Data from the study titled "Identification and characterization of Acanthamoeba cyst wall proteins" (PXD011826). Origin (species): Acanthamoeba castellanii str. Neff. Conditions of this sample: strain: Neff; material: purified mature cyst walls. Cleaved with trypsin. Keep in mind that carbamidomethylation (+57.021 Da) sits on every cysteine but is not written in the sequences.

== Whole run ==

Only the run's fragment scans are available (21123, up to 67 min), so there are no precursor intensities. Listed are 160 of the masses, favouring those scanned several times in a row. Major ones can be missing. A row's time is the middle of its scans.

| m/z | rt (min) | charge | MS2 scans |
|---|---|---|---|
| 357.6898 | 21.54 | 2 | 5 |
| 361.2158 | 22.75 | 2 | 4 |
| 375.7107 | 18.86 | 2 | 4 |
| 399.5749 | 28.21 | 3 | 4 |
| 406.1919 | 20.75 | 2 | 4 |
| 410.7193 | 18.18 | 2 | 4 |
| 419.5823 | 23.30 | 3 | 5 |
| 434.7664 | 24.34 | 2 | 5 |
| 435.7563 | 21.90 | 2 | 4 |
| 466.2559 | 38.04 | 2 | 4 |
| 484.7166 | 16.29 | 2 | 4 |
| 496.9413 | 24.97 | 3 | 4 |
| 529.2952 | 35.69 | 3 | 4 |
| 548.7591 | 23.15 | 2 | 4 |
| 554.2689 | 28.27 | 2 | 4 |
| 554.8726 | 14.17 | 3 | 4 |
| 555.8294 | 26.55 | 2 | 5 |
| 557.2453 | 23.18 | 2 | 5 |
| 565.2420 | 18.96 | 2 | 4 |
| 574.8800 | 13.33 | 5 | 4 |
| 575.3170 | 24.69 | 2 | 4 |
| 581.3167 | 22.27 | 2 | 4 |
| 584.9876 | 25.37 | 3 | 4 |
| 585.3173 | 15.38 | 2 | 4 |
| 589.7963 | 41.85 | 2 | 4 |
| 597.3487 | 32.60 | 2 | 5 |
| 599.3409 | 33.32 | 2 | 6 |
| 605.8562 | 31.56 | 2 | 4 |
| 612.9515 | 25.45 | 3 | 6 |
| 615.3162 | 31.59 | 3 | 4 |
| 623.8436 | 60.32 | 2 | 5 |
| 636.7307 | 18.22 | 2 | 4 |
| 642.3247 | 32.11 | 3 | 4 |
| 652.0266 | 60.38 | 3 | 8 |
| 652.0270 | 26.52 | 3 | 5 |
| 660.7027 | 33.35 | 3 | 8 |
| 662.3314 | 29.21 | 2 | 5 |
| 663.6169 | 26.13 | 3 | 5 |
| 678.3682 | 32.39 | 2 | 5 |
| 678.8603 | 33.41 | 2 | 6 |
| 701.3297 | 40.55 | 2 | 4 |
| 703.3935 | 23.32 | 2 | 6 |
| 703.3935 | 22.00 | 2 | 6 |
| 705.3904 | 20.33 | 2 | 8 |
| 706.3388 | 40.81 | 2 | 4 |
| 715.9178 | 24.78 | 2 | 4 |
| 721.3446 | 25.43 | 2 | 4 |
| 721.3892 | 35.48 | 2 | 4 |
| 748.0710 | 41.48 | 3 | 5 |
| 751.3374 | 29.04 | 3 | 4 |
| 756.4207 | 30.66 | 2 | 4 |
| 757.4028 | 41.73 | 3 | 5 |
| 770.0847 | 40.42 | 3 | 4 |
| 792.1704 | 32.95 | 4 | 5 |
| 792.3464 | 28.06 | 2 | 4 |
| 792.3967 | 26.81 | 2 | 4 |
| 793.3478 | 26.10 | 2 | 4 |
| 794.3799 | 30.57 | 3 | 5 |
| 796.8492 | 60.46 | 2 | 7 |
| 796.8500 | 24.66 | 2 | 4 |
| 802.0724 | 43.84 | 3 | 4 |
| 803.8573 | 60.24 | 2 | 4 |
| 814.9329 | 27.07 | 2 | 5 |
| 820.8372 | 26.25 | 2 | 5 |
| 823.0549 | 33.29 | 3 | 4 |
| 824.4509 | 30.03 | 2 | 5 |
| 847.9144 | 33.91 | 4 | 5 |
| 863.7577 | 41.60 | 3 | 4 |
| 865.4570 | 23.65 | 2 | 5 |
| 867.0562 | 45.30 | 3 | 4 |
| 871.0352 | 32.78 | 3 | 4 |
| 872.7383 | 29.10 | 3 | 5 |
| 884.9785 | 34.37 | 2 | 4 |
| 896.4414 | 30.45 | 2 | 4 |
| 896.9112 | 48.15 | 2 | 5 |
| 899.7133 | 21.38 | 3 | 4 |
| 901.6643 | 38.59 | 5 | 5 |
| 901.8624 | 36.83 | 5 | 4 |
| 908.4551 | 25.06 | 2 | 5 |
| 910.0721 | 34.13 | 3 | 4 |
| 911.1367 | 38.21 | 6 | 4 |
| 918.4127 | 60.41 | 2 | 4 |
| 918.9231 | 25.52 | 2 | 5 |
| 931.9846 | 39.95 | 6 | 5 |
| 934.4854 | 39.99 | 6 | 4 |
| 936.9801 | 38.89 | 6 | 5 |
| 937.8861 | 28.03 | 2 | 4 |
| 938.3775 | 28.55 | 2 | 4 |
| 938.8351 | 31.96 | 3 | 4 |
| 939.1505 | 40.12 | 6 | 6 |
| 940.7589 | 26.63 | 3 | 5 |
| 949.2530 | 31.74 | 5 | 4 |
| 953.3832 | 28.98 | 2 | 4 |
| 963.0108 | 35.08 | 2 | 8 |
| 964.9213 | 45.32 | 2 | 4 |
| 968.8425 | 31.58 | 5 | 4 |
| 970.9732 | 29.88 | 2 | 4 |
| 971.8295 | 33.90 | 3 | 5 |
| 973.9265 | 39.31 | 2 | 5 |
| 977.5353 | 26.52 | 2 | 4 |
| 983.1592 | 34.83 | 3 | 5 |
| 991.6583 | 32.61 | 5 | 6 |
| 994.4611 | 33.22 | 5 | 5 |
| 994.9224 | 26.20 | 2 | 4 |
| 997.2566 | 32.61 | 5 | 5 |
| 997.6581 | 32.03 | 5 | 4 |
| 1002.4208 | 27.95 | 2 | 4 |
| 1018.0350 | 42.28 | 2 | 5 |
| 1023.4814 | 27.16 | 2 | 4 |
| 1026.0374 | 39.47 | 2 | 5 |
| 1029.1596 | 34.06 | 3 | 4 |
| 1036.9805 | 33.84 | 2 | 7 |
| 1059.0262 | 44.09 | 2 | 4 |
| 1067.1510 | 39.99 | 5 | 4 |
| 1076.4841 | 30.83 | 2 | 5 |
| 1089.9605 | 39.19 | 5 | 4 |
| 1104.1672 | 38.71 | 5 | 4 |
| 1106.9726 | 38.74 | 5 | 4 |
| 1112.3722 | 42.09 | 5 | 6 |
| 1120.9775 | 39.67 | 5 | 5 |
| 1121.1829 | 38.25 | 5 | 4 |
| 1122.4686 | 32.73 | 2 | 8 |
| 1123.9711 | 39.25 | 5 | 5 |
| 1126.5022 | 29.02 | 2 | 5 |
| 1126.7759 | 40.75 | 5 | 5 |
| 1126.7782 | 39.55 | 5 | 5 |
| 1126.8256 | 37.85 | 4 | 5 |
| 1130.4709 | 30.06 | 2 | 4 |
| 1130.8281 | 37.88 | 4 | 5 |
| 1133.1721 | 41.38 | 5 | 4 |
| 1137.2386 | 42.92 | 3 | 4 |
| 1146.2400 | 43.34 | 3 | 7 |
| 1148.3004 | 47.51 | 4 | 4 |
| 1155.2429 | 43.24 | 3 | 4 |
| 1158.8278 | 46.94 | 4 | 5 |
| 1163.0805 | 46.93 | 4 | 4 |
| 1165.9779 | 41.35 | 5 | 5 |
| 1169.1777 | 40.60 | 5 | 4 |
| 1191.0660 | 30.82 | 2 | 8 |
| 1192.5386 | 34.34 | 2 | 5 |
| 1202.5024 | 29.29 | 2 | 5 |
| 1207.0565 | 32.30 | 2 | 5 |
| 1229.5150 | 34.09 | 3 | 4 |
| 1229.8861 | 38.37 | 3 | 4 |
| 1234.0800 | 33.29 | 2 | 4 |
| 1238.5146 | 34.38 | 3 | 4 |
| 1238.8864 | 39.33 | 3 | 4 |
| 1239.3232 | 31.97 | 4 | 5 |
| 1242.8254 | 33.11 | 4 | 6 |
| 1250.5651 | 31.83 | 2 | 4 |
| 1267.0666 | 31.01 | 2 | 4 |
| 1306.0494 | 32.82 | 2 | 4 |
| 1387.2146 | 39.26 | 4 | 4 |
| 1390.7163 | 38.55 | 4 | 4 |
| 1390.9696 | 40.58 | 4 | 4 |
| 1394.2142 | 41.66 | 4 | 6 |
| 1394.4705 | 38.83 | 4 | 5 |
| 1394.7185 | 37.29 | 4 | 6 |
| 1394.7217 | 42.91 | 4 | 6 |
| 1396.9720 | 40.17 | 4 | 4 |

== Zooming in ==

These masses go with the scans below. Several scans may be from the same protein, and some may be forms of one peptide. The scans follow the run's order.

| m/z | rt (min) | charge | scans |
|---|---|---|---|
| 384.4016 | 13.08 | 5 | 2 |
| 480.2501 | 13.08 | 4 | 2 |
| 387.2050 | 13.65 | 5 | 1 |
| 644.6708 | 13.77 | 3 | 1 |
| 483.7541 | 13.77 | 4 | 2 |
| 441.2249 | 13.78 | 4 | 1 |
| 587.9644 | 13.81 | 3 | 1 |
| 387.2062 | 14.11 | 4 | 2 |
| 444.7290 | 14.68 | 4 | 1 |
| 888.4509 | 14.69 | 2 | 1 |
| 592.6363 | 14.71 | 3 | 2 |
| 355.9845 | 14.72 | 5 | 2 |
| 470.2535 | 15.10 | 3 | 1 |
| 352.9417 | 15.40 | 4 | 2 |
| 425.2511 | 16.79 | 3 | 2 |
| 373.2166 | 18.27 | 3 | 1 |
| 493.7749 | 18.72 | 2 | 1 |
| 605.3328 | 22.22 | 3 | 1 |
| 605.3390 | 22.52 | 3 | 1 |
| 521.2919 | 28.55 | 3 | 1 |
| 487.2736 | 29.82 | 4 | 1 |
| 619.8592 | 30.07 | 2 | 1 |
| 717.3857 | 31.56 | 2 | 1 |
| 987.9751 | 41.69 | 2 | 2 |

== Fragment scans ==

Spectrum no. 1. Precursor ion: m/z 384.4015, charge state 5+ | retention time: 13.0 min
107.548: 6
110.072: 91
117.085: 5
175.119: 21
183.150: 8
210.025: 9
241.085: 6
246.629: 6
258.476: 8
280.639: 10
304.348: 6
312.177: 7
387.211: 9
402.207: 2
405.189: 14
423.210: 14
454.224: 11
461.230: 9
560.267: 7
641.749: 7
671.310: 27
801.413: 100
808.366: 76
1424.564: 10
Candidates, best first:
* REHHIQPIVHETEHR (confidence 0.99)
Source protein: a variant or close relative of Uncharacterized protein (ACA1_296050, L8HLH1)
Peak identities: 175.119 (y1), 312.177 (y2), 671.310 (y5), 808.366 (y6), 454.224 (y7++), 423.210 (b3), 560.267 (b4), 280.639 (b4++), 801.413 (b6), 110.072 (imm. H)

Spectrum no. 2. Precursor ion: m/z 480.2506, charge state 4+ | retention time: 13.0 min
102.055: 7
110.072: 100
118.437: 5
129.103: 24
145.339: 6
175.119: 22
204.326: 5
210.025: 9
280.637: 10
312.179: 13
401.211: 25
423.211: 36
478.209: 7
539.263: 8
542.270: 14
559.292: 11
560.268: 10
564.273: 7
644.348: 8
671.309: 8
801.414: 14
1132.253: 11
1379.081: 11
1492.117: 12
The same neutral mass as scan 1, at another charge and at about the same time. Recurring here: that scan's b3, b4, b4++, b6, y1, y2 and y5.
Candidates, best first:
* REHHIQPIVHETEHR (confidence 0.99)
Source protein: a variant or close relative of Uncharacterized protein (ACA1_296050, L8HLH1)
Peak identities: 175.119 (y1), 312.179 (y2), 542.270 (y4), 671.309 (y5), 559.292 (y9++), 423.211 (b3), 560.268 (b4), 280.637 (b4++), 801.414 (b6), 401.211 (b6++), 102.055 (imm. E), 110.072 (imm. H)

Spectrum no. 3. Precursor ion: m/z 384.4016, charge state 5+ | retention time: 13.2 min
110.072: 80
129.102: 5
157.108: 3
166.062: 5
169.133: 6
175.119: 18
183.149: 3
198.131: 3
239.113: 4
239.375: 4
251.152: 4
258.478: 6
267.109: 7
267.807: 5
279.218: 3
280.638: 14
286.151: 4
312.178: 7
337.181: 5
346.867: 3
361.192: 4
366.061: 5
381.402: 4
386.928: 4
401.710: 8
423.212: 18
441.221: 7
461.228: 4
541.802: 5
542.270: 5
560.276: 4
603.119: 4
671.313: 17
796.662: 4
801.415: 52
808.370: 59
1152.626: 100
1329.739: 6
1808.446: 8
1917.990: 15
The same precursor as scan 1 and at about the same time. Recurring here: scan 1's b3, b4, b4++, b6, y1, y2, y5 and y6.
Candidates, best first:
* REHHIQPIVHETEHR (confidence 0.99)
Source protein: a variant or close relative of Uncharacterized protein (ACA1_296050, L8HLH1)
Peak identities: 175.119 (y1), 312.178 (y2), 441.221 (y3), 542.270 (y4), 671.313 (y5), 808.370 (y6), 286.151 (b2), 423.212 (b3), 560.276 (b4), 280.638 (b4++), 337.181 (b5++), 801.415 (b6), 267.807 (b6+++), 157.108 (y1-H2O), 1917.990 (parent), 239.113 (int(EH-CO)), 251.152 (int(HI)), 267.109 (int(EH)), 110.072 (imm. H)

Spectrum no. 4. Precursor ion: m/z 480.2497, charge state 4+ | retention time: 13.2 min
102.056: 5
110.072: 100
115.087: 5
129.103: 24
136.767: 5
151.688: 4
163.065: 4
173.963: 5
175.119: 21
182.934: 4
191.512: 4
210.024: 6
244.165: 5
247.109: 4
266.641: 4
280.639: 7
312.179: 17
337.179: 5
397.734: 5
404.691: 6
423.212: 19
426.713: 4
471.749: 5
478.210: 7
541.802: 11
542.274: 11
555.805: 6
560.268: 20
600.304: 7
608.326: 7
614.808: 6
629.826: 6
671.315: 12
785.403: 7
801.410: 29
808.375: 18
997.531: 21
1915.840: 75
Same neutral mass as scan 1, in a different charge state and at about the same time. The peaks in common include that scan's b3, b4, b4++, b6, y1, y2, y5 and y6.
Candidates, best first:
* REHHIQPIVHETEHR (confidence 0.99)
Source protein: a variant or close relative of Uncharacterized protein (ACA1_296050, L8HLH1)
Peak identities: 175.119 (y1), 312.179 (y2), 542.274 (y4), 671.315 (y5), 808.375 (y6), 404.691 (y6++), 423.212 (b3), 560.268 (b4), 280.639 (b4++), 337.179 (b5++), 801.410 (b6), 555.805 (b9++), 614.808 (y10-NH3++), 102.056 (imm. E), 110.072 (imm. H)

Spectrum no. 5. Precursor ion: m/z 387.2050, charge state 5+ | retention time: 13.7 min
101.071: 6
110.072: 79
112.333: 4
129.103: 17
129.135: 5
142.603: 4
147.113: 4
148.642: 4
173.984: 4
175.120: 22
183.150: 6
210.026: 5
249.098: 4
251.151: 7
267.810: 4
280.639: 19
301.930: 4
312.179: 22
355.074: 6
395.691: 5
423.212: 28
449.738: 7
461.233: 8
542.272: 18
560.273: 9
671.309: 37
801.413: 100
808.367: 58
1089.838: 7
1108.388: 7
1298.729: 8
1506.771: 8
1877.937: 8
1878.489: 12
Candidates, best first:
* REHHIQPIIHETEHR (confidence 0.99)
Source protein: Uncharacterized protein (ACA1_296050, L8HLH1)
Peak identities: 175.120 (y1), 312.179 (y2), 542.272 (y4), 671.309 (y5), 808.367 (y6), 461.233 (y7++), 423.212 (b3), 560.273 (b4), 280.639 (b4++), 801.413 (b6), 267.810 (b6+++), 449.738 (b7++), 251.151 (int(HI)), 101.071 (imm. Q), 110.072 (imm. H)

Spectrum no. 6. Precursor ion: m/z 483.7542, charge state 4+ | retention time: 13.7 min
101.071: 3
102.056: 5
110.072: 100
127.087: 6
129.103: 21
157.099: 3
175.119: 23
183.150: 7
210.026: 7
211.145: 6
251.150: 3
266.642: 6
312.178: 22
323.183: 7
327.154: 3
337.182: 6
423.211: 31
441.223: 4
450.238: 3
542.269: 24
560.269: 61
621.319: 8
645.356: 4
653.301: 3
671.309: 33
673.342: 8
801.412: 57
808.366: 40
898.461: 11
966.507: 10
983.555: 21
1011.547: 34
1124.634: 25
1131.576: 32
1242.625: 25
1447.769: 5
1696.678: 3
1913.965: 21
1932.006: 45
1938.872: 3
The same neutral mass as scan 5, in a different charge state and at about the same time. Recurring here: that scan's b3, b4, b6, y1, y2, y4, y5 and y6.
Candidates, best first:
* REHHIQPIIHETEHR (confidence 0.99)
Source protein: Uncharacterized protein (ACA1_296050, L8HLH1)
Peak identities: 175.119 (y1), 312.178 (y2), 441.223 (y3), 542.269 (y4), 671.309 (y5), 808.366 (y6), 1131.576 (y9), 423.211 (b3), 560.269 (b4), 673.342 (b5), 337.182 (b5++), 801.412 (b6), 898.461 (b7), 1011.547 (b8), 1124.634 (b9), 653.301 (y5-H2O), 327.154 (y5-H2O++), 1242.625 (y10-NH3), 621.319 (y10-H2O++), 645.356 (a5), 983.555 (a8), 966.507 (parent++), 1932.006 (parent), 183.150 (int(PI-CO)), 211.145 (int(PI)), 251.150 (int(HI)), 101.071 (imm. Q), 102.056 (imm. E), 110.072 (imm. H)

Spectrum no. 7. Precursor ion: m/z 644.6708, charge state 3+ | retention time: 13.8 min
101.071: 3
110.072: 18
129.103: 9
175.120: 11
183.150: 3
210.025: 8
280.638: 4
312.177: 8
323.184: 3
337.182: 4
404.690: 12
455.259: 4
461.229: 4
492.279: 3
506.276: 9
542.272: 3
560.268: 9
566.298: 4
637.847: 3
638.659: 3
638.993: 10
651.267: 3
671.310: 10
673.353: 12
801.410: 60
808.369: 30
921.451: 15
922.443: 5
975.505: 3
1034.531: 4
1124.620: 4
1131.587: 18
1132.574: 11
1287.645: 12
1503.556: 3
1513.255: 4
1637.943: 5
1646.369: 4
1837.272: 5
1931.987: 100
The same neutral mass as scan 5, in a different charge state and at about the same time. Shared peaks include scan 5's b4++, b6, y1, y2, y4, y5, y6 and y7++.
Candidates, best first:
* REHHIQPIIHETEHR (confidence 0.99)
Source protein: Uncharacterized protein (ACA1_296050, L8HLH1)
Peak identities: 175.120 (y1), 312.177 (y2), 542.272 (y4), 671.310 (y5), 808.369 (y6), 404.690 (y6++), 921.451 (y7), 461.229 (y7++), 1034.531 (y8), 1131.587 (y9), 566.298 (y9++), 560.268 (b4), 280.638 (b4++), 673.353 (b5), 337.182 (b5++), 801.410 (b6), 506.276 (b8++), 1124.620 (b9), 638.659 (parent-H2O+++), 638.993 (parent-NH3+++), 1931.987 (parent), 101.071 (imm. Q), 110.072 (imm. H)

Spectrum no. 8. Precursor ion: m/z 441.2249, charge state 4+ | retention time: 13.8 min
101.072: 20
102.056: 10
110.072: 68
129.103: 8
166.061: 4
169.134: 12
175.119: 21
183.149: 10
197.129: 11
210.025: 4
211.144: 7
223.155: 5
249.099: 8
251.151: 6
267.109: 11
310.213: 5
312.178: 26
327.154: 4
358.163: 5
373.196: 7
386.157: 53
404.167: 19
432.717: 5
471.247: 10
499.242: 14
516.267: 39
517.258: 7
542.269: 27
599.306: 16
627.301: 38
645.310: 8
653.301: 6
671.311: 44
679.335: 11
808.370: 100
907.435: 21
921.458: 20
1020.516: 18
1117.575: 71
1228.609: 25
Compared with scan 4, the neutral mass is about 156.10 Da lighter. Shared peaks include scan 4's y1, y2, y4, y5 and y6. Moved by the same mass: scan 4's b3 to 267.109 (b2 here), b4 to 404.167 (b3 here), b6 to 645.310 (b5 here).
Candidates, best first:
* EHHIQPIVHETEHR (confidence 0.99)
Source protein: a variant or close relative of Uncharacterized protein (ACA1_296050, L8HLH1)
Peak identities: 175.119 (y1), 312.178 (y2), 542.269 (y4), 671.311 (y5), 808.370 (y6), 907.435 (y7), 1020.516 (y8), 1117.575 (y9), 373.196 (y9+++), 267.109 (b2), 404.167 (b3), 517.258 (b4), 645.310 (b5), 653.301 (y5-H2O), 327.154 (y5-H2O++), 1228.609 (y10-NH3), 249.099 (b2-H2O), 386.157 (b3-H2O), 499.242 (b4-H2O), 627.301 (b5-H2O), 102.056 (a1), 183.149 (int(PI-CO)), 211.144 (int(PI)), 223.155 (int(HI-CO)), 251.151 (int(HI)), 310.213 (int(PIV)), 516.267 (int(HHIQ)), 101.072 (imm. Q), 110.072 (imm. H)

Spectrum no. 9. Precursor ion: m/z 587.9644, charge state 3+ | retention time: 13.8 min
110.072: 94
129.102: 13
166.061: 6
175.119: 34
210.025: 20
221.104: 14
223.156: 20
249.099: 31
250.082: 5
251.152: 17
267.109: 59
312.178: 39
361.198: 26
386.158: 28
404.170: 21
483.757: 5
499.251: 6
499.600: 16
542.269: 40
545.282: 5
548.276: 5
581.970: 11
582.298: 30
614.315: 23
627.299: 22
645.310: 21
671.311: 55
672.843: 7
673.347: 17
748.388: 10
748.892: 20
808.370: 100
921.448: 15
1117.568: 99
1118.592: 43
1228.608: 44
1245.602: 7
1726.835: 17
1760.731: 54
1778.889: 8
Same neutral mass as scan 8, in a different charge state and at about the same time. Shared peaks include that scan's b3, b5, y1, y2, y4, y5, y6 and y9.
Candidates, best first:
* EHHIQPIVHETEHR (confidence 0.98)
Source protein: a variant or close relative of Uncharacterized protein (ACA1_296050, L8HLH1)
Peak identities: 175.119 (y1), 312.178 (y2), 542.269 (y4), 671.311 (y5), 808.370 (y6), 1117.568 (y9), 748.388 (y12++), 267.109 (b2), 404.170 (b3), 645.310 (b5), 1228.608 (y10-NH3), 614.315 (y10-H2O++), 249.099 (b2-H2O), 386.158 (b3-H2O), 627.299 (b5-H2O), 223.156 (int(HI-CO)), 251.152 (int(HI)), 110.072 (imm. H)

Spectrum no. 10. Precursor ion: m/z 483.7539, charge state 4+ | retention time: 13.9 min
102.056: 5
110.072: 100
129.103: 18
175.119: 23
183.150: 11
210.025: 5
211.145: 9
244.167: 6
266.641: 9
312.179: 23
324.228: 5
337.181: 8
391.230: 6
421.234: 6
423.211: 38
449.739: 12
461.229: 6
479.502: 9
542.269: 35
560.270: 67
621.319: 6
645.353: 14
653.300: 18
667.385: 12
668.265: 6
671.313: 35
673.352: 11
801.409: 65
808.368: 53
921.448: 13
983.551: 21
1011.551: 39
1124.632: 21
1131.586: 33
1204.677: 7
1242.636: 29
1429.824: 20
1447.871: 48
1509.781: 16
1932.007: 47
The same precursor as scan 6 and at about the same time. Recurring here: scan 6's b8, b9, y1, y2, y4, y5, y6 and y9.
Candidates, best first:
* REHHIQPIIHETEHR (confidence 0.99)
Source protein: Uncharacterized protein (ACA1_296050, L8HLH1)
Peak identities: 175.119 (y1), 312.179 (y2), 542.269 (y4), 671.313 (y5), 808.368 (y6), 921.448 (y7), 461.229 (y7++), 1131.586 (y9), 1509.781 (y12), 423.211 (b3), 560.270 (b4), 673.352 (b5), 337.181 (b5++), 801.409 (b6), 449.739 (b7++), 1011.551 (b8), 1124.632 (b9), 421.234 (b10+++), 653.300 (y5-H2O), 1242.636 (y10-NH3), 621.319 (y10-H2O++), 983.551 (a8), 479.502 (parent-NH3++++), 1932.007 (parent), 183.150 (int(PI-CO)), 211.145 (int(PI)), 324.228 (int(PII)), 102.056 (imm. E), 110.072 (imm. H)

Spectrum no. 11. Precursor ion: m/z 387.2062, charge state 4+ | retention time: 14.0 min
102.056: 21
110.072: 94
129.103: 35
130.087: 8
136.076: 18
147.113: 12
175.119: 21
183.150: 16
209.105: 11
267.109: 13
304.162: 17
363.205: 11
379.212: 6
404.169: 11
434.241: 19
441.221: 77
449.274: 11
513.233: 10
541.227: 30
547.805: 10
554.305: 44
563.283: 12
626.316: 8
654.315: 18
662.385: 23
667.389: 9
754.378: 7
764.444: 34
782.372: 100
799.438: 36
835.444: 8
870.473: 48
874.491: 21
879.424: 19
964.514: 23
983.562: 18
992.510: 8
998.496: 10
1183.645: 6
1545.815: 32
Candidates, best first:
* HEHHIQPIIHER (confidence 0.99)
Source protein: a variant or close relative of Uncharacterized protein (ACA1_296050, L8HLH1)
Peak identities: 175.119 (y1), 304.162 (y2), 441.221 (y3), 554.305 (y4), 667.389 (y5), 764.444 (y6), 267.109 (b2), 404.169 (b3), 541.227 (b4), 654.315 (b5), 782.372 (b6), 879.424 (b7), 992.510 (b8), 874.491 (y7-H2O), 513.233 (a4), 626.316 (a5), 754.378 (a6), 964.514 (a8), 1545.815 (parent), 379.212 (int(HIQ)), 102.056 (imm. E), 110.072 (imm. H)
Apparently also in the isolation window: KYAAEIAHNVSSKK (4+), giving 147.113 (y1), 363.205 (b3), 434.241 (b4), 449.274 (y4), 563.283 (b5), 662.385 (y6), 799.438 (y7), 983.562 (y9), 1183.645 (y11)

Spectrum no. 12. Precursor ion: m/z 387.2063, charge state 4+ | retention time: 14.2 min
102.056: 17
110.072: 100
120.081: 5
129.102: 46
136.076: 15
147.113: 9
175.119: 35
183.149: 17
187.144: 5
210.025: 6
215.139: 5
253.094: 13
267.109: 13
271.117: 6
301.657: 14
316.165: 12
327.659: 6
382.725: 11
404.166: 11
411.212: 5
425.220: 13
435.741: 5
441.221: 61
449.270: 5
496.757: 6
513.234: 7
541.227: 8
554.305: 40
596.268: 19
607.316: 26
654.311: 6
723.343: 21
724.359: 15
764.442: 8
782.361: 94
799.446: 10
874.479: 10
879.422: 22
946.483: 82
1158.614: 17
The same precursor as scan 11 and at about the same time. The peaks in common include scan 11's b3, b4, b5, b7, y1, y3, y4 and y6.
Candidates, best first:
* HEHHIQPIIHER (confidence 0.99)
Source protein: a variant or close relative of Uncharacterized protein (ACA1_296050, L8HLH1)
Peak identities: 175.119 (y1), 441.221 (y3), 554.305 (y4), 764.442 (y6), 382.725 (y6++), 267.109 (b2), 404.166 (b3), 541.227 (b4), 271.117 (b4++), 654.311 (b5), 327.659 (b5++), 879.422 (b7), 496.757 (b8++), 513.234 (a4), 102.056 (imm. E), 110.072 (imm. H)

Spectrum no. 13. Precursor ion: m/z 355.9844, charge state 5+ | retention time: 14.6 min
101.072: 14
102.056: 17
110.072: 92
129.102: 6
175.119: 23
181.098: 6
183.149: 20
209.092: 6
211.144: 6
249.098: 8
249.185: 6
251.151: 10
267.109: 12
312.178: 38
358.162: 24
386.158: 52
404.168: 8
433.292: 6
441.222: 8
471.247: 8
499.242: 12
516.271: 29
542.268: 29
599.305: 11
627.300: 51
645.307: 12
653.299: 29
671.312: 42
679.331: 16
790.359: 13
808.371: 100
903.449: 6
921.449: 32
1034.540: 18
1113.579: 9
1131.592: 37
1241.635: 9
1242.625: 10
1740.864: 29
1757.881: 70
Relative to scan 10, this peptide measures about 156.10 Da lighter. The peaks in common include that scan's y1, y2, y4, y5, y6, y7 and y9. Shifted by that mass: scan 10's b3 to 267.109 (b2 here), b4 to 404.168 (b3 here), b6 to 645.307 (b5 here).
Candidates, best first:
* EHHIQPIIHETEHR (confidence 0.99)
Source protein: Uncharacterized protein (ACA1_296050, L8HLH1)
Peak identities: 175.119 (y1), 312.178 (y2), 441.222 (y3), 542.268 (y4), 671.312 (y5), 808.371 (y6), 921.449 (y7), 1034.540 (y8), 1131.592 (y9), 267.109 (b2), 404.168 (b3), 645.307 (b5), 653.299 (y5-H2O), 790.359 (y6-H2O), 903.449 (y7-H2O), 1113.579 (y9-H2O), 1241.635 (y10-H2O), 1242.625 (y10-NH3), 249.098 (b2-H2O), 386.158 (b3-H2O), 499.242 (b4-H2O), 627.300 (b5-H2O), 102.056 (a1), 183.149 (int(PI-CO)), 211.144 (int(PI)), 251.151 (int(HI)), 516.271 (int(HHIQ)), 101.072 (imm. Q), 110.072 (imm. H)

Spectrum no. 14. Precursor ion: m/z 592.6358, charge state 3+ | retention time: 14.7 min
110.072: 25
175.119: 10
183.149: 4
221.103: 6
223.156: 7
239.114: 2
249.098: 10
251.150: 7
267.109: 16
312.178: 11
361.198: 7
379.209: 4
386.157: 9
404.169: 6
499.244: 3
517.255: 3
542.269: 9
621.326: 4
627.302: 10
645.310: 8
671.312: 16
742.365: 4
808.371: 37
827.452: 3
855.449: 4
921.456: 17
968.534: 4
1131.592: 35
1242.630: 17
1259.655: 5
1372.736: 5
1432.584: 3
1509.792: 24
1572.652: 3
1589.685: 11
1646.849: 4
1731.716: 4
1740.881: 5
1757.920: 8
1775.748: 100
Same neutral mass as scan 13, in a different charge state and at about the same time. Shared peaks include that scan's b5, y1, y2, y4, y5, y6, y7 and y9.
Candidates, best first:
* EHHIQPIIHETEHR (confidence 0.99)
Source protein: Uncharacterized protein (ACA1_296050, L8HLH1)
Peak identities: 175.119 (y1), 312.178 (y2), 542.269 (y4), 671.312 (y5), 808.371 (y6), 921.456 (y7), 1131.592 (y9), 1259.655 (y10), 1372.736 (y11), 1509.792 (y12), 1646.849 (y13), 267.109 (b2), 404.169 (b3), 517.255 (b4), 645.310 (b5), 742.365 (b6), 855.449 (b7), 968.534 (b8), 1242.630 (y10-NH3), 621.326 (y10-H2O++), 249.098 (b2-H2O), 386.157 (b3-H2O), 499.244 (b4-H2O), 627.302 (b5-H2O), 239.114 (a2), 827.452 (a7), 223.156 (int(HI-CO)), 251.150 (int(HI)), 379.209 (int(HIQ)), 110.072 (imm. H)

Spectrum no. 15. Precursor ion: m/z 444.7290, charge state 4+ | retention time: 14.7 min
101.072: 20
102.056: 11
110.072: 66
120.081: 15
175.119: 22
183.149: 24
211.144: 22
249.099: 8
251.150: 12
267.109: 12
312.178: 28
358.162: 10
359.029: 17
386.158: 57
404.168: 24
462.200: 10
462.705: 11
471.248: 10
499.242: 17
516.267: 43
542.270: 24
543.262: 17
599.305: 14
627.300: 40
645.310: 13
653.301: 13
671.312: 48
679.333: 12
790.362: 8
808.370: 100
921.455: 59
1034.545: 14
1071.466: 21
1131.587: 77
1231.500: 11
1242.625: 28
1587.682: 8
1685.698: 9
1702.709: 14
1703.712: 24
The same neutral mass as scan 13, at another charge and at about the same time. The peaks in common include scan 13's y1, y2, y4, y5, y6, y7, y8 and y9.
Candidates, best first:
* EHHIQPIIHETEHR (confidence 0.99)
Source protein: Uncharacterized protein (ACA1_296050, L8HLH1)
Peak identities: 175.119 (y1), 312.178 (y2), 542.270 (y4), 671.312 (y5), 808.370 (y6), 921.455 (y7), 1034.545 (y8), 1131.587 (y9), 267.109 (b2), 404.168 (b3), 645.310 (b5), 653.301 (y5-H2O), 790.362 (y6-H2O), 1242.625 (y10-NH3), 249.099 (b2-H2O), 386.158 (b3-H2O), 499.242 (b4-H2O), 627.300 (b5-H2O), 102.056 (a1), 183.149 (int(PI-CO)), 211.144 (int(PI)), 251.150 (int(HI)), 516.267 (int(HHIQ)), 101.072 (imm. Q), 110.072 (imm. H)

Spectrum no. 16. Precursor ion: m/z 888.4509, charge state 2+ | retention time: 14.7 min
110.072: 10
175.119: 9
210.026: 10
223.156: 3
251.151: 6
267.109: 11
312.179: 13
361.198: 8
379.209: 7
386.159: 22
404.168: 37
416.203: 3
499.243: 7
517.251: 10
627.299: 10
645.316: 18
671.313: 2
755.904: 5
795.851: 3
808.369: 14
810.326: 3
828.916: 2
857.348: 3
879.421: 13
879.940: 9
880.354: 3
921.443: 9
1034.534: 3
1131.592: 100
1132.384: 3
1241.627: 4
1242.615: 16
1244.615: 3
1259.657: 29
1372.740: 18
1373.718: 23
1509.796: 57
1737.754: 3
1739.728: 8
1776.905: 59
The same neutral mass as scan 15, in a different charge state and at about the same time. The peaks in common include that scan's b5, y1, y2, y5, y6, y7, y8 and y9.
Candidates, best first:
* EHHIQPIIHETEHR (confidence 0.99)
Source protein: Uncharacterized protein (ACA1_296050, L8HLH1)
Peak identities: 175.119 (y1), 312.179 (y2), 671.313 (y5), 808.369 (y6), 921.443 (y7), 1034.534 (y8), 1131.592 (y9), 1259.657 (y10), 1372.740 (y11), 1509.796 (y12), 267.109 (b2), 404.168 (b3), 517.251 (b4), 645.316 (b5), 1241.627 (y10-H2O), 1242.615 (y10-NH3), 386.159 (b3-H2O), 499.243 (b4-H2O), 627.299 (b5-H2O), 879.940 (parent-NH3++), 223.156 (int(HI-CO)), 251.151 (int(HI)), 379.209 (int(HIQ)), 110.072 (imm. H)

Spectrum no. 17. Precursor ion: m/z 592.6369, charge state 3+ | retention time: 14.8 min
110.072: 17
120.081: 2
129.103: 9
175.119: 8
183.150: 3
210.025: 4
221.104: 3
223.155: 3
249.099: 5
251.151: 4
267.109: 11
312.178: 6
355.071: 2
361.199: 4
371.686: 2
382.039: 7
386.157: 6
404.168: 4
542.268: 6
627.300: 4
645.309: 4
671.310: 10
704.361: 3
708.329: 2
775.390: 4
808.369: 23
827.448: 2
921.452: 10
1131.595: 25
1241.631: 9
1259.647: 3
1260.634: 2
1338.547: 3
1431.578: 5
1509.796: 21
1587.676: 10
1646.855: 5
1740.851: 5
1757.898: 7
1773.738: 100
The same neutral mass as scan 16, at another charge and at about the same time. Recurring here: scan 16's y1, y2, y5, y6, y7, y9, y10 and y12.
Candidates, best first:
* EHHIQPIIHETEHR (confidence 0.99)
Source protein: Uncharacterized protein (ACA1_296050, L8HLH1)
Peak identities: 175.119 (y1), 312.178 (y2), 542.268 (y4), 671.310 (y5), 808.369 (y6), 921.452 (y7), 1131.595 (y9), 1259.647 (y10), 1509.796 (y12), 1646.855 (y13), 267.109 (b2), 404.168 (b3), 645.309 (b5), 371.686 (b6++), 1241.631 (y10-H2O), 249.099 (b2-H2O), 386.157 (b3-H2O), 627.300 (b5-H2O), 223.155 (int(HI-CO)), 251.151 (int(HI)), 110.072 (imm. H)

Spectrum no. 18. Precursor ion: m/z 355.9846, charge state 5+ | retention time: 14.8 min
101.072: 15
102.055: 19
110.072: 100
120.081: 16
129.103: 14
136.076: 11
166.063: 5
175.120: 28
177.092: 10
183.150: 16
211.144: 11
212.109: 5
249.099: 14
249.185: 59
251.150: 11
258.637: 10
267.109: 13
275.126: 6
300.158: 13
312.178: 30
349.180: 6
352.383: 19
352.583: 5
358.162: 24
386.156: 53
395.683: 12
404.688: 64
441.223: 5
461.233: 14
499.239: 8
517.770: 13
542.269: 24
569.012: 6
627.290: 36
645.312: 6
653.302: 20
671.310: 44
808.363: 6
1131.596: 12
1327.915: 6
The same neutral mass as scan 15, in a different charge state and at about the same time. The peaks in common include that scan's b2, b5, y1, y2, y4, y5, y6 and y9.
Candidates, best first:
* EHHIQPIIHETEHR (confidence 0.99)
Source protein: Uncharacterized protein (ACA1_296050, L8HLH1)
Peak identities: 175.120 (y1), 312.178 (y2), 441.223 (y3), 542.269 (y4), 671.310 (y5), 808.363 (y6), 404.688 (y6++), 461.233 (y7++), 517.770 (y8++), 1131.596 (y9), 267.109 (b2), 645.312 (b5), 212.109 (y3-H2O++), 653.302 (y5-H2O), 395.683 (y6-H2O++), 249.099 (b2-H2O), 386.156 (b3-H2O), 499.239 (b4-H2O), 627.290 (b5-H2O), 102.055 (a1), 352.383 (parent-H2O^5), 352.583 (parent-NH3^5), 183.150 (int(PI-CO)), 211.144 (int(PI)), 251.150 (int(HI)), 275.126 (int(HH)), 101.072 (imm. Q), 110.072 (imm. H)

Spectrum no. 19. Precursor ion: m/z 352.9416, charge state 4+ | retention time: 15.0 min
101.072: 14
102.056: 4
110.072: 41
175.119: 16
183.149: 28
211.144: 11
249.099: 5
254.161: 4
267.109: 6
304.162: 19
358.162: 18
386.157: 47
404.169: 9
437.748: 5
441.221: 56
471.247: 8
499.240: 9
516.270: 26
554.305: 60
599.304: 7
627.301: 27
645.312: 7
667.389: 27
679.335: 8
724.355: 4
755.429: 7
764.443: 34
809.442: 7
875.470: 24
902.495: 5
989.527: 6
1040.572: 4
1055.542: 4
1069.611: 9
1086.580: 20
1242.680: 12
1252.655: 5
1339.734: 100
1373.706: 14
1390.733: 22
Compared with scan 11, this peptide measures about 137.06 Da lighter. Shared peaks include scan 11's y1, y2, y3, y4, y5 and y6. Moved by the same mass: scan 11's b3 to 267.109 (b2 here), b4 to 404.169 (b3 here), b6 to 645.312 (b5 here).
Candidates, best first:
* EHHIQPIIHER (confidence 0.99)
Source protein: a variant or close relative of Uncharacterized protein (ACA1_296050, L8HLH1)
Peak identities: 175.119 (y1), 304.162 (y2), 441.221 (y3), 554.305 (y4), 667.389 (y5), 764.443 (y6), 267.109 (b2), 404.169 (b3), 645.312 (b5), 875.470 (y7-NH3), 437.748 (y7-H2O++), 249.099 (b2-H2O), 386.157 (b3-H2O), 499.240 (b4-H2O), 627.301 (b5-H2O), 724.355 (b6-H2O), 102.056 (a1), 183.149 (int(PI-CO)), 211.144 (int(PI)), 516.270 (int(HHIQ)), 101.072 (imm. Q), 110.072 (imm. H)

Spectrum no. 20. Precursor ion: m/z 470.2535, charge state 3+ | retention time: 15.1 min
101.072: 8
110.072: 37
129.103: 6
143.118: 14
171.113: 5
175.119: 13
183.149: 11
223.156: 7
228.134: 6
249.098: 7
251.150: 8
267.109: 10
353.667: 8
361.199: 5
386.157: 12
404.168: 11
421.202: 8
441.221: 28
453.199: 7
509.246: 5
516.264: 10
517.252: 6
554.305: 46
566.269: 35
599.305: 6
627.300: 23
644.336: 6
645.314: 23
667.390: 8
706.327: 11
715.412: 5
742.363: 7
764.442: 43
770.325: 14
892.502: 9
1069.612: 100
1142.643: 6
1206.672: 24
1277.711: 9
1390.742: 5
Same neutral mass as scan 19, in a different charge state and at about the same time. The peaks in common include that scan's b2, b3, b5, y1, y3, y4, y5 and y6.
Candidates, best first:
* EHHIQPIIHER (confidence 0.99)
Source protein: a variant or close relative of Uncharacterized protein (ACA1_296050, L8HLH1)
Peak identities: 175.119 (y1), 441.221 (y3), 554.305 (y4), 667.390 (y5), 764.442 (y6), 892.502 (y7), 1142.643 (y9), 267.109 (b2), 404.168 (b3), 517.252 (b4), 645.314 (b5), 742.363 (b6), 249.098 (b2-H2O), 386.157 (b3-H2O), 627.300 (b5-H2O), 223.156 (int(HI-CO)), 251.150 (int(HI)), 101.072 (imm. Q), 110.072 (imm. H)

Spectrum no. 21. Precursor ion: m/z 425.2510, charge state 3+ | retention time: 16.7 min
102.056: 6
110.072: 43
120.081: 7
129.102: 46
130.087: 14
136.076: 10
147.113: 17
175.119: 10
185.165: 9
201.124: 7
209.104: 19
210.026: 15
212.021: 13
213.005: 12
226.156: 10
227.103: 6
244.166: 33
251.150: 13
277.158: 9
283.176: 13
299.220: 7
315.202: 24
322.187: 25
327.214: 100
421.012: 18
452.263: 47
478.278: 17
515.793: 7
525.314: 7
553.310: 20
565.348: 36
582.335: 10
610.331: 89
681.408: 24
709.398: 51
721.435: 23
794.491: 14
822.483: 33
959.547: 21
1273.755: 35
Candidates, best first:
* RVAPEGVIHAPK (confidence 0.99)
Source protein: Uncharacterized protein (ACA1_296050, L8HLH1)
Peak identities: 147.113 (y1), 244.166 (y2), 315.202 (y3), 452.263 (y4), 565.348 (y5), 283.176 (y5++), 721.435 (y7), 327.214 (b3), 553.310 (b5), 277.158 (b5++), 610.331 (b6), 709.398 (b7), 822.483 (b8), 959.547 (b9), 515.793 (b10++), 129.102 (y1-H2O), 130.087 (y1-NH3), 226.156 (y2-H2O), 299.220 (a3), 525.314 (a5), 582.335 (a6), 681.408 (a7), 794.491 (a8), 209.104 (int(HA)), 227.103 (int(PE)), 251.150 (int(IH)), 322.187 (int(IHA)), 102.056 (imm. E), 110.072 (imm. H)

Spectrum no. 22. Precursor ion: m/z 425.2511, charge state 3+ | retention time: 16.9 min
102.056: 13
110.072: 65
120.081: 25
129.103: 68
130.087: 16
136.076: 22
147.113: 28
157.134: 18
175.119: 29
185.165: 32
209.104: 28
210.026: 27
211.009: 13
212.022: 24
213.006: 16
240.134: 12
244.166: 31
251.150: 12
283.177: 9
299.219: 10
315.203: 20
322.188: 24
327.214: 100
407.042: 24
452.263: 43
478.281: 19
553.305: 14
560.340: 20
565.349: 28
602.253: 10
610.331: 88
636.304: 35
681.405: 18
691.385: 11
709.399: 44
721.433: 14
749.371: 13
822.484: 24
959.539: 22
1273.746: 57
Same precursor as scan 21 and at about the same time. Shared peaks include scan 21's b9, y1, y2, y3, y4, y5, y5++ and y7.
Candidates, best first:
* RVAPEGVIHAPK (confidence 0.99)
Source protein: Uncharacterized protein (ACA1_296050, L8HLH1)
Peak identities: 147.113 (y1), 244.166 (y2), 315.203 (y3), 452.263 (y4), 565.349 (y5), 283.177 (y5++), 721.433 (y7), 327.214 (b3), 553.305 (b5), 610.331 (b6), 709.399 (b7), 822.484 (b8), 959.539 (b9), 129.103 (y1-H2O), 130.087 (y1-NH3), 120.081 (b2-NH3++), 691.385 (b7-H2O), 299.219 (a3), 681.405 (a7), 1273.746 (parent), 209.104 (int(HA)), 251.150 (int(IH)), 322.188 (int(IHA)), 102.056 (imm. E), 110.072 (imm. H)

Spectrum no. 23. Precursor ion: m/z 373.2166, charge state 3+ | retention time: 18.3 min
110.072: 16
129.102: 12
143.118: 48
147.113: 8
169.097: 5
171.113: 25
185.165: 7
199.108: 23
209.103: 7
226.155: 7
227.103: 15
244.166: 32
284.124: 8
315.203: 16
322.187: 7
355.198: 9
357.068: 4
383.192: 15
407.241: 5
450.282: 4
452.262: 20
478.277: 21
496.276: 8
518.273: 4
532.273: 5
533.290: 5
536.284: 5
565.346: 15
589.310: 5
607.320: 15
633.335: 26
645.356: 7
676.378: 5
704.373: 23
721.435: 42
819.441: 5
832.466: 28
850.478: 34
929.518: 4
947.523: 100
Compared with scan 21, the neutral mass is about 156.10 Da lighter. The peaks in common include that scan's y1, y2, y3, y4, y5 and y7. Shifted by that mass: that scan's b3 to 171.113 (b2 here).
Candidates, best first:
* VAPEGVIHAPK (confidence 0.99)
Source protein: Uncharacterized protein (ACA1_296050, L8HLH1)
Peak identities: 147.113 (y1), 244.166 (y2), 315.203 (y3), 452.262 (y4), 565.346 (y5), 721.435 (y7), 850.478 (y8), 947.523 (y9), 171.113 (b2), 129.102 (y1-H2O), 226.155 (y2-H2O), 832.466 (y8-H2O), 929.518 (y9-H2O), 143.118 (a2), 169.097 (int(AP)), 199.108 (int(PE-CO)), 209.103 (int(HA)), 227.103 (int(PE)), 284.124 (int(PEG)), 322.187 (int(IHA)), 383.192 (int(PEGV)), 407.241 (int(GVIH)), 496.276 (int(PEGVI)), 633.335 (int(PEGVIH)), 110.072 (imm. H)

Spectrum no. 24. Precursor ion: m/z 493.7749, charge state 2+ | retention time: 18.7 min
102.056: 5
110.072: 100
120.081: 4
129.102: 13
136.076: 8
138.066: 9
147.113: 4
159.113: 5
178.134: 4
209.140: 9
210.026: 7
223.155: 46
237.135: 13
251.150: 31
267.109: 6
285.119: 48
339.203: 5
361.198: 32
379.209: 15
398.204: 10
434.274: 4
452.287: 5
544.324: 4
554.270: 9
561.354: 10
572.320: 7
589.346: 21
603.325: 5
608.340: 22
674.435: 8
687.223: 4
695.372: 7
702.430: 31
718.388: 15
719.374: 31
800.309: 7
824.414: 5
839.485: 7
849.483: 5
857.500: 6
Candidates, best first:
* HIQPIIHE (confidence 0.99)
Source protein: Uncharacterized protein (ACA1_296050, L8HLH1)
Peak identities: 285.119 (y2), 398.204 (y3), 608.340 (y5), 849.483 (y7), 251.150 (b2), 379.209 (b3), 589.346 (b5), 702.430 (b6), 839.485 (b7), 267.109 (y2-H2O), 718.388 (y6-H2O), 719.374 (y6-NH3), 361.198 (b3-H2O), 572.320 (b5-NH3), 223.155 (a2), 561.354 (a5), 674.435 (a6), 339.203 (int(IQP)), 452.287 (int(IQPI)), 102.056 (imm. E), 110.072 (imm. H)

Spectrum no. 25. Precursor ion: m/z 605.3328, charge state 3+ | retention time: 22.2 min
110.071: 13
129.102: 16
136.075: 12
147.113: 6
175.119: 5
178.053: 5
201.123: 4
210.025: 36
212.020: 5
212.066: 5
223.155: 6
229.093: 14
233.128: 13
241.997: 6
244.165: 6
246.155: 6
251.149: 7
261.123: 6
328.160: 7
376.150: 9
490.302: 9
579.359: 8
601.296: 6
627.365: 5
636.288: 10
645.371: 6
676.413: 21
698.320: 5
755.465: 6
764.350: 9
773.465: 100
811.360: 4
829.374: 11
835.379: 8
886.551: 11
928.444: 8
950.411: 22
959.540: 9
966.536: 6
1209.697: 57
Candidates, best first:
* NNVTGTGANVIPPPVVHK (confidence 0.90)
Source protein: Uncharacterized protein (ACA1_296050, L8HLH1)
Peak identities: 147.113 (y1), 579.359 (y5), 676.413 (y6), 773.465 (y7), 886.551 (y8), 229.093 (b2), 328.160 (b3), 829.374 (b9), 928.444 (b10), 129.102 (y1-H2O), 212.066 (b2-NH3), 811.360 (b9-H2O), 201.123 (int(VT)), 490.302 (int(PPPVV)), 110.071 (imm. H)

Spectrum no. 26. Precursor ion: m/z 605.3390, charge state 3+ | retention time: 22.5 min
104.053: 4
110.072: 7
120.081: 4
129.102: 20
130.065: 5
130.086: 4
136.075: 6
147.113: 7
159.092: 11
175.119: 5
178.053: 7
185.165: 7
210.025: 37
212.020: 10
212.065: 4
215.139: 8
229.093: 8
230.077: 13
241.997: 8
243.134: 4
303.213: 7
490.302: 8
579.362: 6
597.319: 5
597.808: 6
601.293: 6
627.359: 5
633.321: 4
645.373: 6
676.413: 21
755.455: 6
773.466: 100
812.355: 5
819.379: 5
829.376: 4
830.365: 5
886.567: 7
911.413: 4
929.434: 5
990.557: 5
Same precursor as scan 25 and at about the same time. The peaks in common include scan 25's b2, b9, y1, y5, y6 and y7.
Candidates, best first:
* NNVTGTGANVIPPPVVHK (confidence 0.90)
Source protein: Uncharacterized protein (ACA1_296050, L8HLH1)
Peak identities: 147.113 (y1), 579.362 (y5), 676.413 (y6), 773.466 (y7), 229.093 (b2), 829.376 (b9), 129.102 (y1-H2O), 130.086 (y1-NH3), 212.065 (b2-NH3), 812.355 (b9-NH3), 911.413 (b10-NH3), 490.302 (int(PPPVV)), 627.359 (int(PPPVVH)), 110.072 (imm. H)

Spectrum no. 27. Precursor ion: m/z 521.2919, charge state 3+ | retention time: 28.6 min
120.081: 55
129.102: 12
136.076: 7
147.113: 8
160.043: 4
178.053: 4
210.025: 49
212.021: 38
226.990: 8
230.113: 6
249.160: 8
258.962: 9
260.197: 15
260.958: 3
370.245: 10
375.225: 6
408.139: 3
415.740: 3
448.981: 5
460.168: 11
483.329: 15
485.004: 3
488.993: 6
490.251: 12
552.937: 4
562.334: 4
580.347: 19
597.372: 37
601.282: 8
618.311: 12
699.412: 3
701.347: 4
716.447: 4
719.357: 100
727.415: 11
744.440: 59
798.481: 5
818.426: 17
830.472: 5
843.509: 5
Candidates, best first:
* KGLALNFVTQDDLK (confidence 0.99)
Source protein: RNA helicase (ACA1_054340, L8H7J0)
Peak identities: 147.113 (y1), 260.197 (y2), 375.225 (y3), 490.251 (y4), 618.311 (y5), 719.357 (y6), 818.426 (y7), 370.245 (b4), 483.329 (b5), 597.372 (b6), 744.440 (b7), 843.509 (b8), 129.102 (y1-H2O), 601.282 (y5-NH3), 701.347 (y6-H2O), 580.347 (b6-NH3), 727.415 (b7-NH3), 716.447 (a7), 230.113 (int(TQ)), 460.168 (int(TQDD)), 120.081 (imm. F)

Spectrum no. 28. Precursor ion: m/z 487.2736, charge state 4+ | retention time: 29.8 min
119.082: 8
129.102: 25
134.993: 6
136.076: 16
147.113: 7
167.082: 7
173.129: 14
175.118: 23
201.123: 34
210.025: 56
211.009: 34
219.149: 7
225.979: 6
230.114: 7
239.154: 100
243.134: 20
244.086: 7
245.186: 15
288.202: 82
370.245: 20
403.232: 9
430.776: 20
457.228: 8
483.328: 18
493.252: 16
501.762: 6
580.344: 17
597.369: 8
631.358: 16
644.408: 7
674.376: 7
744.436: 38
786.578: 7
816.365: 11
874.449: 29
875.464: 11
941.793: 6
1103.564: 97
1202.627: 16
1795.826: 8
Relative to scan 27, this peptide measures about 384.21 Da heavier. Recurring here: scan 27's b4, b5, b6 and b7. Moved by the same mass: that scan's y2 to 644.408 (y5 here), y4 to 874.449 (y7 here), y6 to 1103.564 (y9 here), y7 to 1202.627 (y10 here).
Candidates, best first:
* KGLALNFVTQDDLKDLR (confidence 0.99)
Source protein: RNA helicase (ACA1_054340, L8H7J0)
Peak identities: 175.118 (y1), 288.202 (y2), 403.232 (y3), 644.408 (y5), 874.449 (y7), 501.762 (y8++), 1103.564 (y9), 1202.627 (y10), 370.245 (b4), 483.328 (b5), 597.369 (b6), 744.436 (b7), 493.252 (y8-NH3++), 580.344 (b6-NH3), 173.129 (int(VT-CO)), 201.123 (int(VT)), 230.114 (int(TQ))

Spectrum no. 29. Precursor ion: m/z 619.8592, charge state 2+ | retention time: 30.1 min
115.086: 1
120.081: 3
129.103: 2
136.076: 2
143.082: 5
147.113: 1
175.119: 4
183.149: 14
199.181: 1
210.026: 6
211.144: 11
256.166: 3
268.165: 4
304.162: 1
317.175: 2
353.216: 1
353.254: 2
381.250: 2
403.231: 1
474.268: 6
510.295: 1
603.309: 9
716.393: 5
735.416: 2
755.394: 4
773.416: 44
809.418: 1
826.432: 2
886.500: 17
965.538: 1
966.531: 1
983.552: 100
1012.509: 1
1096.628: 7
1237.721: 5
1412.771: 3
Candidates, best first:
* AALPLGLEAVER (confidence 0.99)
Source protein: a variant or close relative of Uncharacterized protein (ACA1_296050, L8HLH1)
Peak identities: 175.119 (y1), 304.162 (y2), 403.231 (y3), 474.268 (y4), 603.309 (y5), 716.393 (y6), 773.416 (y7), 886.500 (y8), 983.552 (y9), 1096.628 (y10), 143.082 (b2), 256.166 (b3), 353.216 (b4), 965.538 (y9-H2O), 966.531 (y9-NH3), 115.086 (a2), 183.149 (int(LP-CO)), 211.144 (int(LP)), 268.165 (int(PLG)), 381.250 (int(LPLG)), 510.295 (int(PLGLE))

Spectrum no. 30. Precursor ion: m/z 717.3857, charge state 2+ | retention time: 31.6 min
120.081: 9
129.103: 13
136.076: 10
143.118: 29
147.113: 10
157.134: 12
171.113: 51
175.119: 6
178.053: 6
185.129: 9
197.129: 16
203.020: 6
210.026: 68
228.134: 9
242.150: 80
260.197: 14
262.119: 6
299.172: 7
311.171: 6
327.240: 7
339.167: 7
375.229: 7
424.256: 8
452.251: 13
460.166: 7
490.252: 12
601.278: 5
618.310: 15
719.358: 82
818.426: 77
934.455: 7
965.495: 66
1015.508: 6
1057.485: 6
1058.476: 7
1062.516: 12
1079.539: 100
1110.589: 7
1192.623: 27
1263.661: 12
Against scan 27, this peptide measures about 128.10 Da lighter. The peaks in common include that scan's y1, y2, y4, y5, y6 and y7. Shifted by that mass: that scan's b4 to 242.150 (b3 here).
Candidates, best first:
* GLALNFVTQDDLK (confidence 0.99)
Source protein: RNA helicase (ACA1_054340, L8H7J0)
Peak identities: 147.113 (y1), 260.197 (y2), 490.252 (y4), 618.310 (y5), 719.358 (y6), 818.426 (y7), 965.495 (y8), 1079.539 (y9), 1192.623 (y10), 1263.661 (y11), 171.113 (b2), 242.150 (b3), 129.103 (y1-H2O), 601.278 (y5-NH3), 1062.516 (y9-NH3), 452.251 (b5-NH3), 143.118 (a2), 157.134 (int(LA-CO)), 185.129 (int(LA)), 228.134 (int(LN)), 262.119 (int(NF)), 299.172 (int(ALN)), 460.166 (int(TQDD)), 120.081 (imm. F)

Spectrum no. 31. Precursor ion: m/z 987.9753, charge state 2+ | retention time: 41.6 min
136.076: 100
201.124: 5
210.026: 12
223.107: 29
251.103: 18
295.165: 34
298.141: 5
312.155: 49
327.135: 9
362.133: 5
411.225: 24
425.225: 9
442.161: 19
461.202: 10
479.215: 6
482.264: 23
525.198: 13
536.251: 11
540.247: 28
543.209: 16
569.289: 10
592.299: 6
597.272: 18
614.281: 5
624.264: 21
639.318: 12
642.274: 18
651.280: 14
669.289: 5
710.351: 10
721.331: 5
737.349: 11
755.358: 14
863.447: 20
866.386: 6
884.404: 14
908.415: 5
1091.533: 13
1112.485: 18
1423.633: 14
Candidates, best first:
* YYDTVIEPMPVDVASYL (confidence 0.99)
Source protein: RNA helicase (ACA1_054340, L8H7J0)
Peak identities: 295.165 (y2), 863.447 (y8), 1091.533 (y10), 327.135 (b2), 442.161 (b3), 543.209 (b4), 642.274 (b5), 755.358 (b6), 884.404 (b7), 1112.485 (b9), 1423.633 (b12), 525.198 (b4-H2O), 624.264 (b5-H2O), 737.349 (b6-H2O), 866.386 (b7-H2O), 614.281 (a5), 201.124 (int(TV)), 223.107 (int(SY-CO)), 251.103 (int(SY)), 312.155 (int(PVD)), 411.225 (int(PVDV)), 479.215 (int(YDTV)), 540.247 (int(PMPVD)), 569.289 (int(PVDVAS)), 639.318 (int(PMPVDV)), 136.076 (imm. Y)

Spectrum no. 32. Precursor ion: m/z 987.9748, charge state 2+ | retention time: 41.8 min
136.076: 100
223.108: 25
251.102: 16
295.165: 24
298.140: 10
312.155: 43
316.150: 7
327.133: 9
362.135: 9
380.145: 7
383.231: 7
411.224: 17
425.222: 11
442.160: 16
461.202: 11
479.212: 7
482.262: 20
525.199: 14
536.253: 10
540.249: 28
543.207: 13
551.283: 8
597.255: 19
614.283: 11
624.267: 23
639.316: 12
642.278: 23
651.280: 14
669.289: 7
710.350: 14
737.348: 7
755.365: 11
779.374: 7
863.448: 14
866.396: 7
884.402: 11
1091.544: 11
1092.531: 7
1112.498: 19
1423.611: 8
The same precursor as scan 31 and at about the same time. Recurring here: scan 31's b4, b5, b6, b7, b9, y2, y8 and y10.
Candidates, best first:
* YYDTVIEPMPVDVASYL (confidence 0.99)
Source protein: RNA helicase (ACA1_054340, L8H7J0)
Peak identities: 295.165 (y2), 863.448 (y8), 1091.544 (y10), 327.133 (b2), 442.160 (b3), 543.207 (b4), 642.278 (b5), 755.365 (b6), 884.402 (b7), 1112.498 (b9), 525.199 (b4-H2O), 624.267 (b5-H2O), 737.348 (b6-H2O), 866.396 (b7-H2O), 614.283 (a5), 223.108 (int(SY-CO)), 251.102 (int(SY)), 298.140 (int(DTV-H2O)), 312.155 (int(PVD)), 316.150 (int(DTV)), 362.135 (int(YDT-H2O)), 380.145 (int(YDT)), 411.224 (int(PVDV)), 425.222 (int(PMPV)), 479.212 (int(YDTV)), 482.262 (int(PVDVA)), 540.249 (int(PMPVD)), 639.316 (int(PMPVDV)), 136.076 (imm. Y)

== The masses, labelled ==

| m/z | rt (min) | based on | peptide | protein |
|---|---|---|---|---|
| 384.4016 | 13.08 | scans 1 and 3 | REHHIQPIVHETEHR | a variant or close relative of Uncharacterized protein (L8HLH1) |
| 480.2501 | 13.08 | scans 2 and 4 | REHHIQPIVHETEHR | a variant or close relative of Uncharacterized protein (L8HLH1) |
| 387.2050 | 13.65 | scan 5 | REHHIQPIIHETEHR | Uncharacterized protein (L8HLH1) |
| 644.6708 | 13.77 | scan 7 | REHHIQPIIHETEHR | Uncharacterized protein (L8HLH1) |
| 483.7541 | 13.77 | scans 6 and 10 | REHHIQPIIHETEHR | Uncharacterized protein (L8HLH1) |
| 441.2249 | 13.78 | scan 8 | EHHIQPIVHETEHR | a variant or close relative of Uncharacterized protein (L8HLH1) |
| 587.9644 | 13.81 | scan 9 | EHHIQPIVHETEHR | a variant or close relative of Uncharacterized protein (L8HLH1) |
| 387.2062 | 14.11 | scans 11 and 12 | HEHHIQPIIHER | a variant or close relative of Uncharacterized protein (L8HLH1) |
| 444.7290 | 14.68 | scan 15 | EHHIQPIIHETEHR | Uncharacterized protein (L8HLH1) |
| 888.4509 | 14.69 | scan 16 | EHHIQPIIHETEHR | Uncharacterized protein (L8HLH1) |
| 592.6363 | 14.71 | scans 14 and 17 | EHHIQPIIHETEHR | Uncharacterized protein (L8HLH1) |
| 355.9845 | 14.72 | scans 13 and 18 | EHHIQPIIHETEHR | Uncharacterized protein (L8HLH1) |
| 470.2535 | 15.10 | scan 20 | EHHIQPIIHER | a variant or close relative of Uncharacterized protein (L8HLH1) |
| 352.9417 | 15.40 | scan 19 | EHHIQPIIHER | a variant or close relative of Uncharacterized protein (L8HLH1) |
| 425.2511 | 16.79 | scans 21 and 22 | RVAPEGVIHAPK | Uncharacterized protein (L8HLH1) |
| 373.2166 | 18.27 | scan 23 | VAPEGVIHAPK | Uncharacterized protein (L8HLH1) |
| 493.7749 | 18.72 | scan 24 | HIQPIIHE | Uncharacterized protein (L8HLH1) |
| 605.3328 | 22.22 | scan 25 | NNVTGTGANVIPPPVVHK | Uncharacterized protein (L8HLH1) |
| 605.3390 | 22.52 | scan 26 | NNVTGTGANVIPPPVVHK | Uncharacterized protein (L8HLH1) |
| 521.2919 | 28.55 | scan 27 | KGLALNFVTQDDLK | RNA helicase (L8H7J0) |
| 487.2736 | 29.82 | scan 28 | KGLALNFVTQDDLKDLR | RNA helicase (L8H7J0) |
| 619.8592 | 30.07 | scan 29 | AALPLGLEAVER | a variant or close relative of Uncharacterized protein (L8HLH1) |
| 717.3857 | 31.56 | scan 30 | GLALNFVTQDDLK | RNA helicase (L8H7J0) |
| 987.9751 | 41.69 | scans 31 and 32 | YYDTVIEPMPVDVASYL | RNA helicase (L8H7J0) |

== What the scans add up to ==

- Scans 1, 2, 3, 4, 5, 6, 7, 8, 9, 10, 11, 12, 13, 14, 15, 16, 17, 18, 19, 20, 21, 22, 23, 24, 25, 26 and 29: 11 peptides of Uncharacterized protein (ACA1_296050, L8HLH1) or of its close relatives.
- Scans 27, 28, 30, 31 and 32: 4 peptides of RNA helicase (ACA1_054340, L8H7J0). These scans cover residues 375-391 and 396-412 of its 412 residues.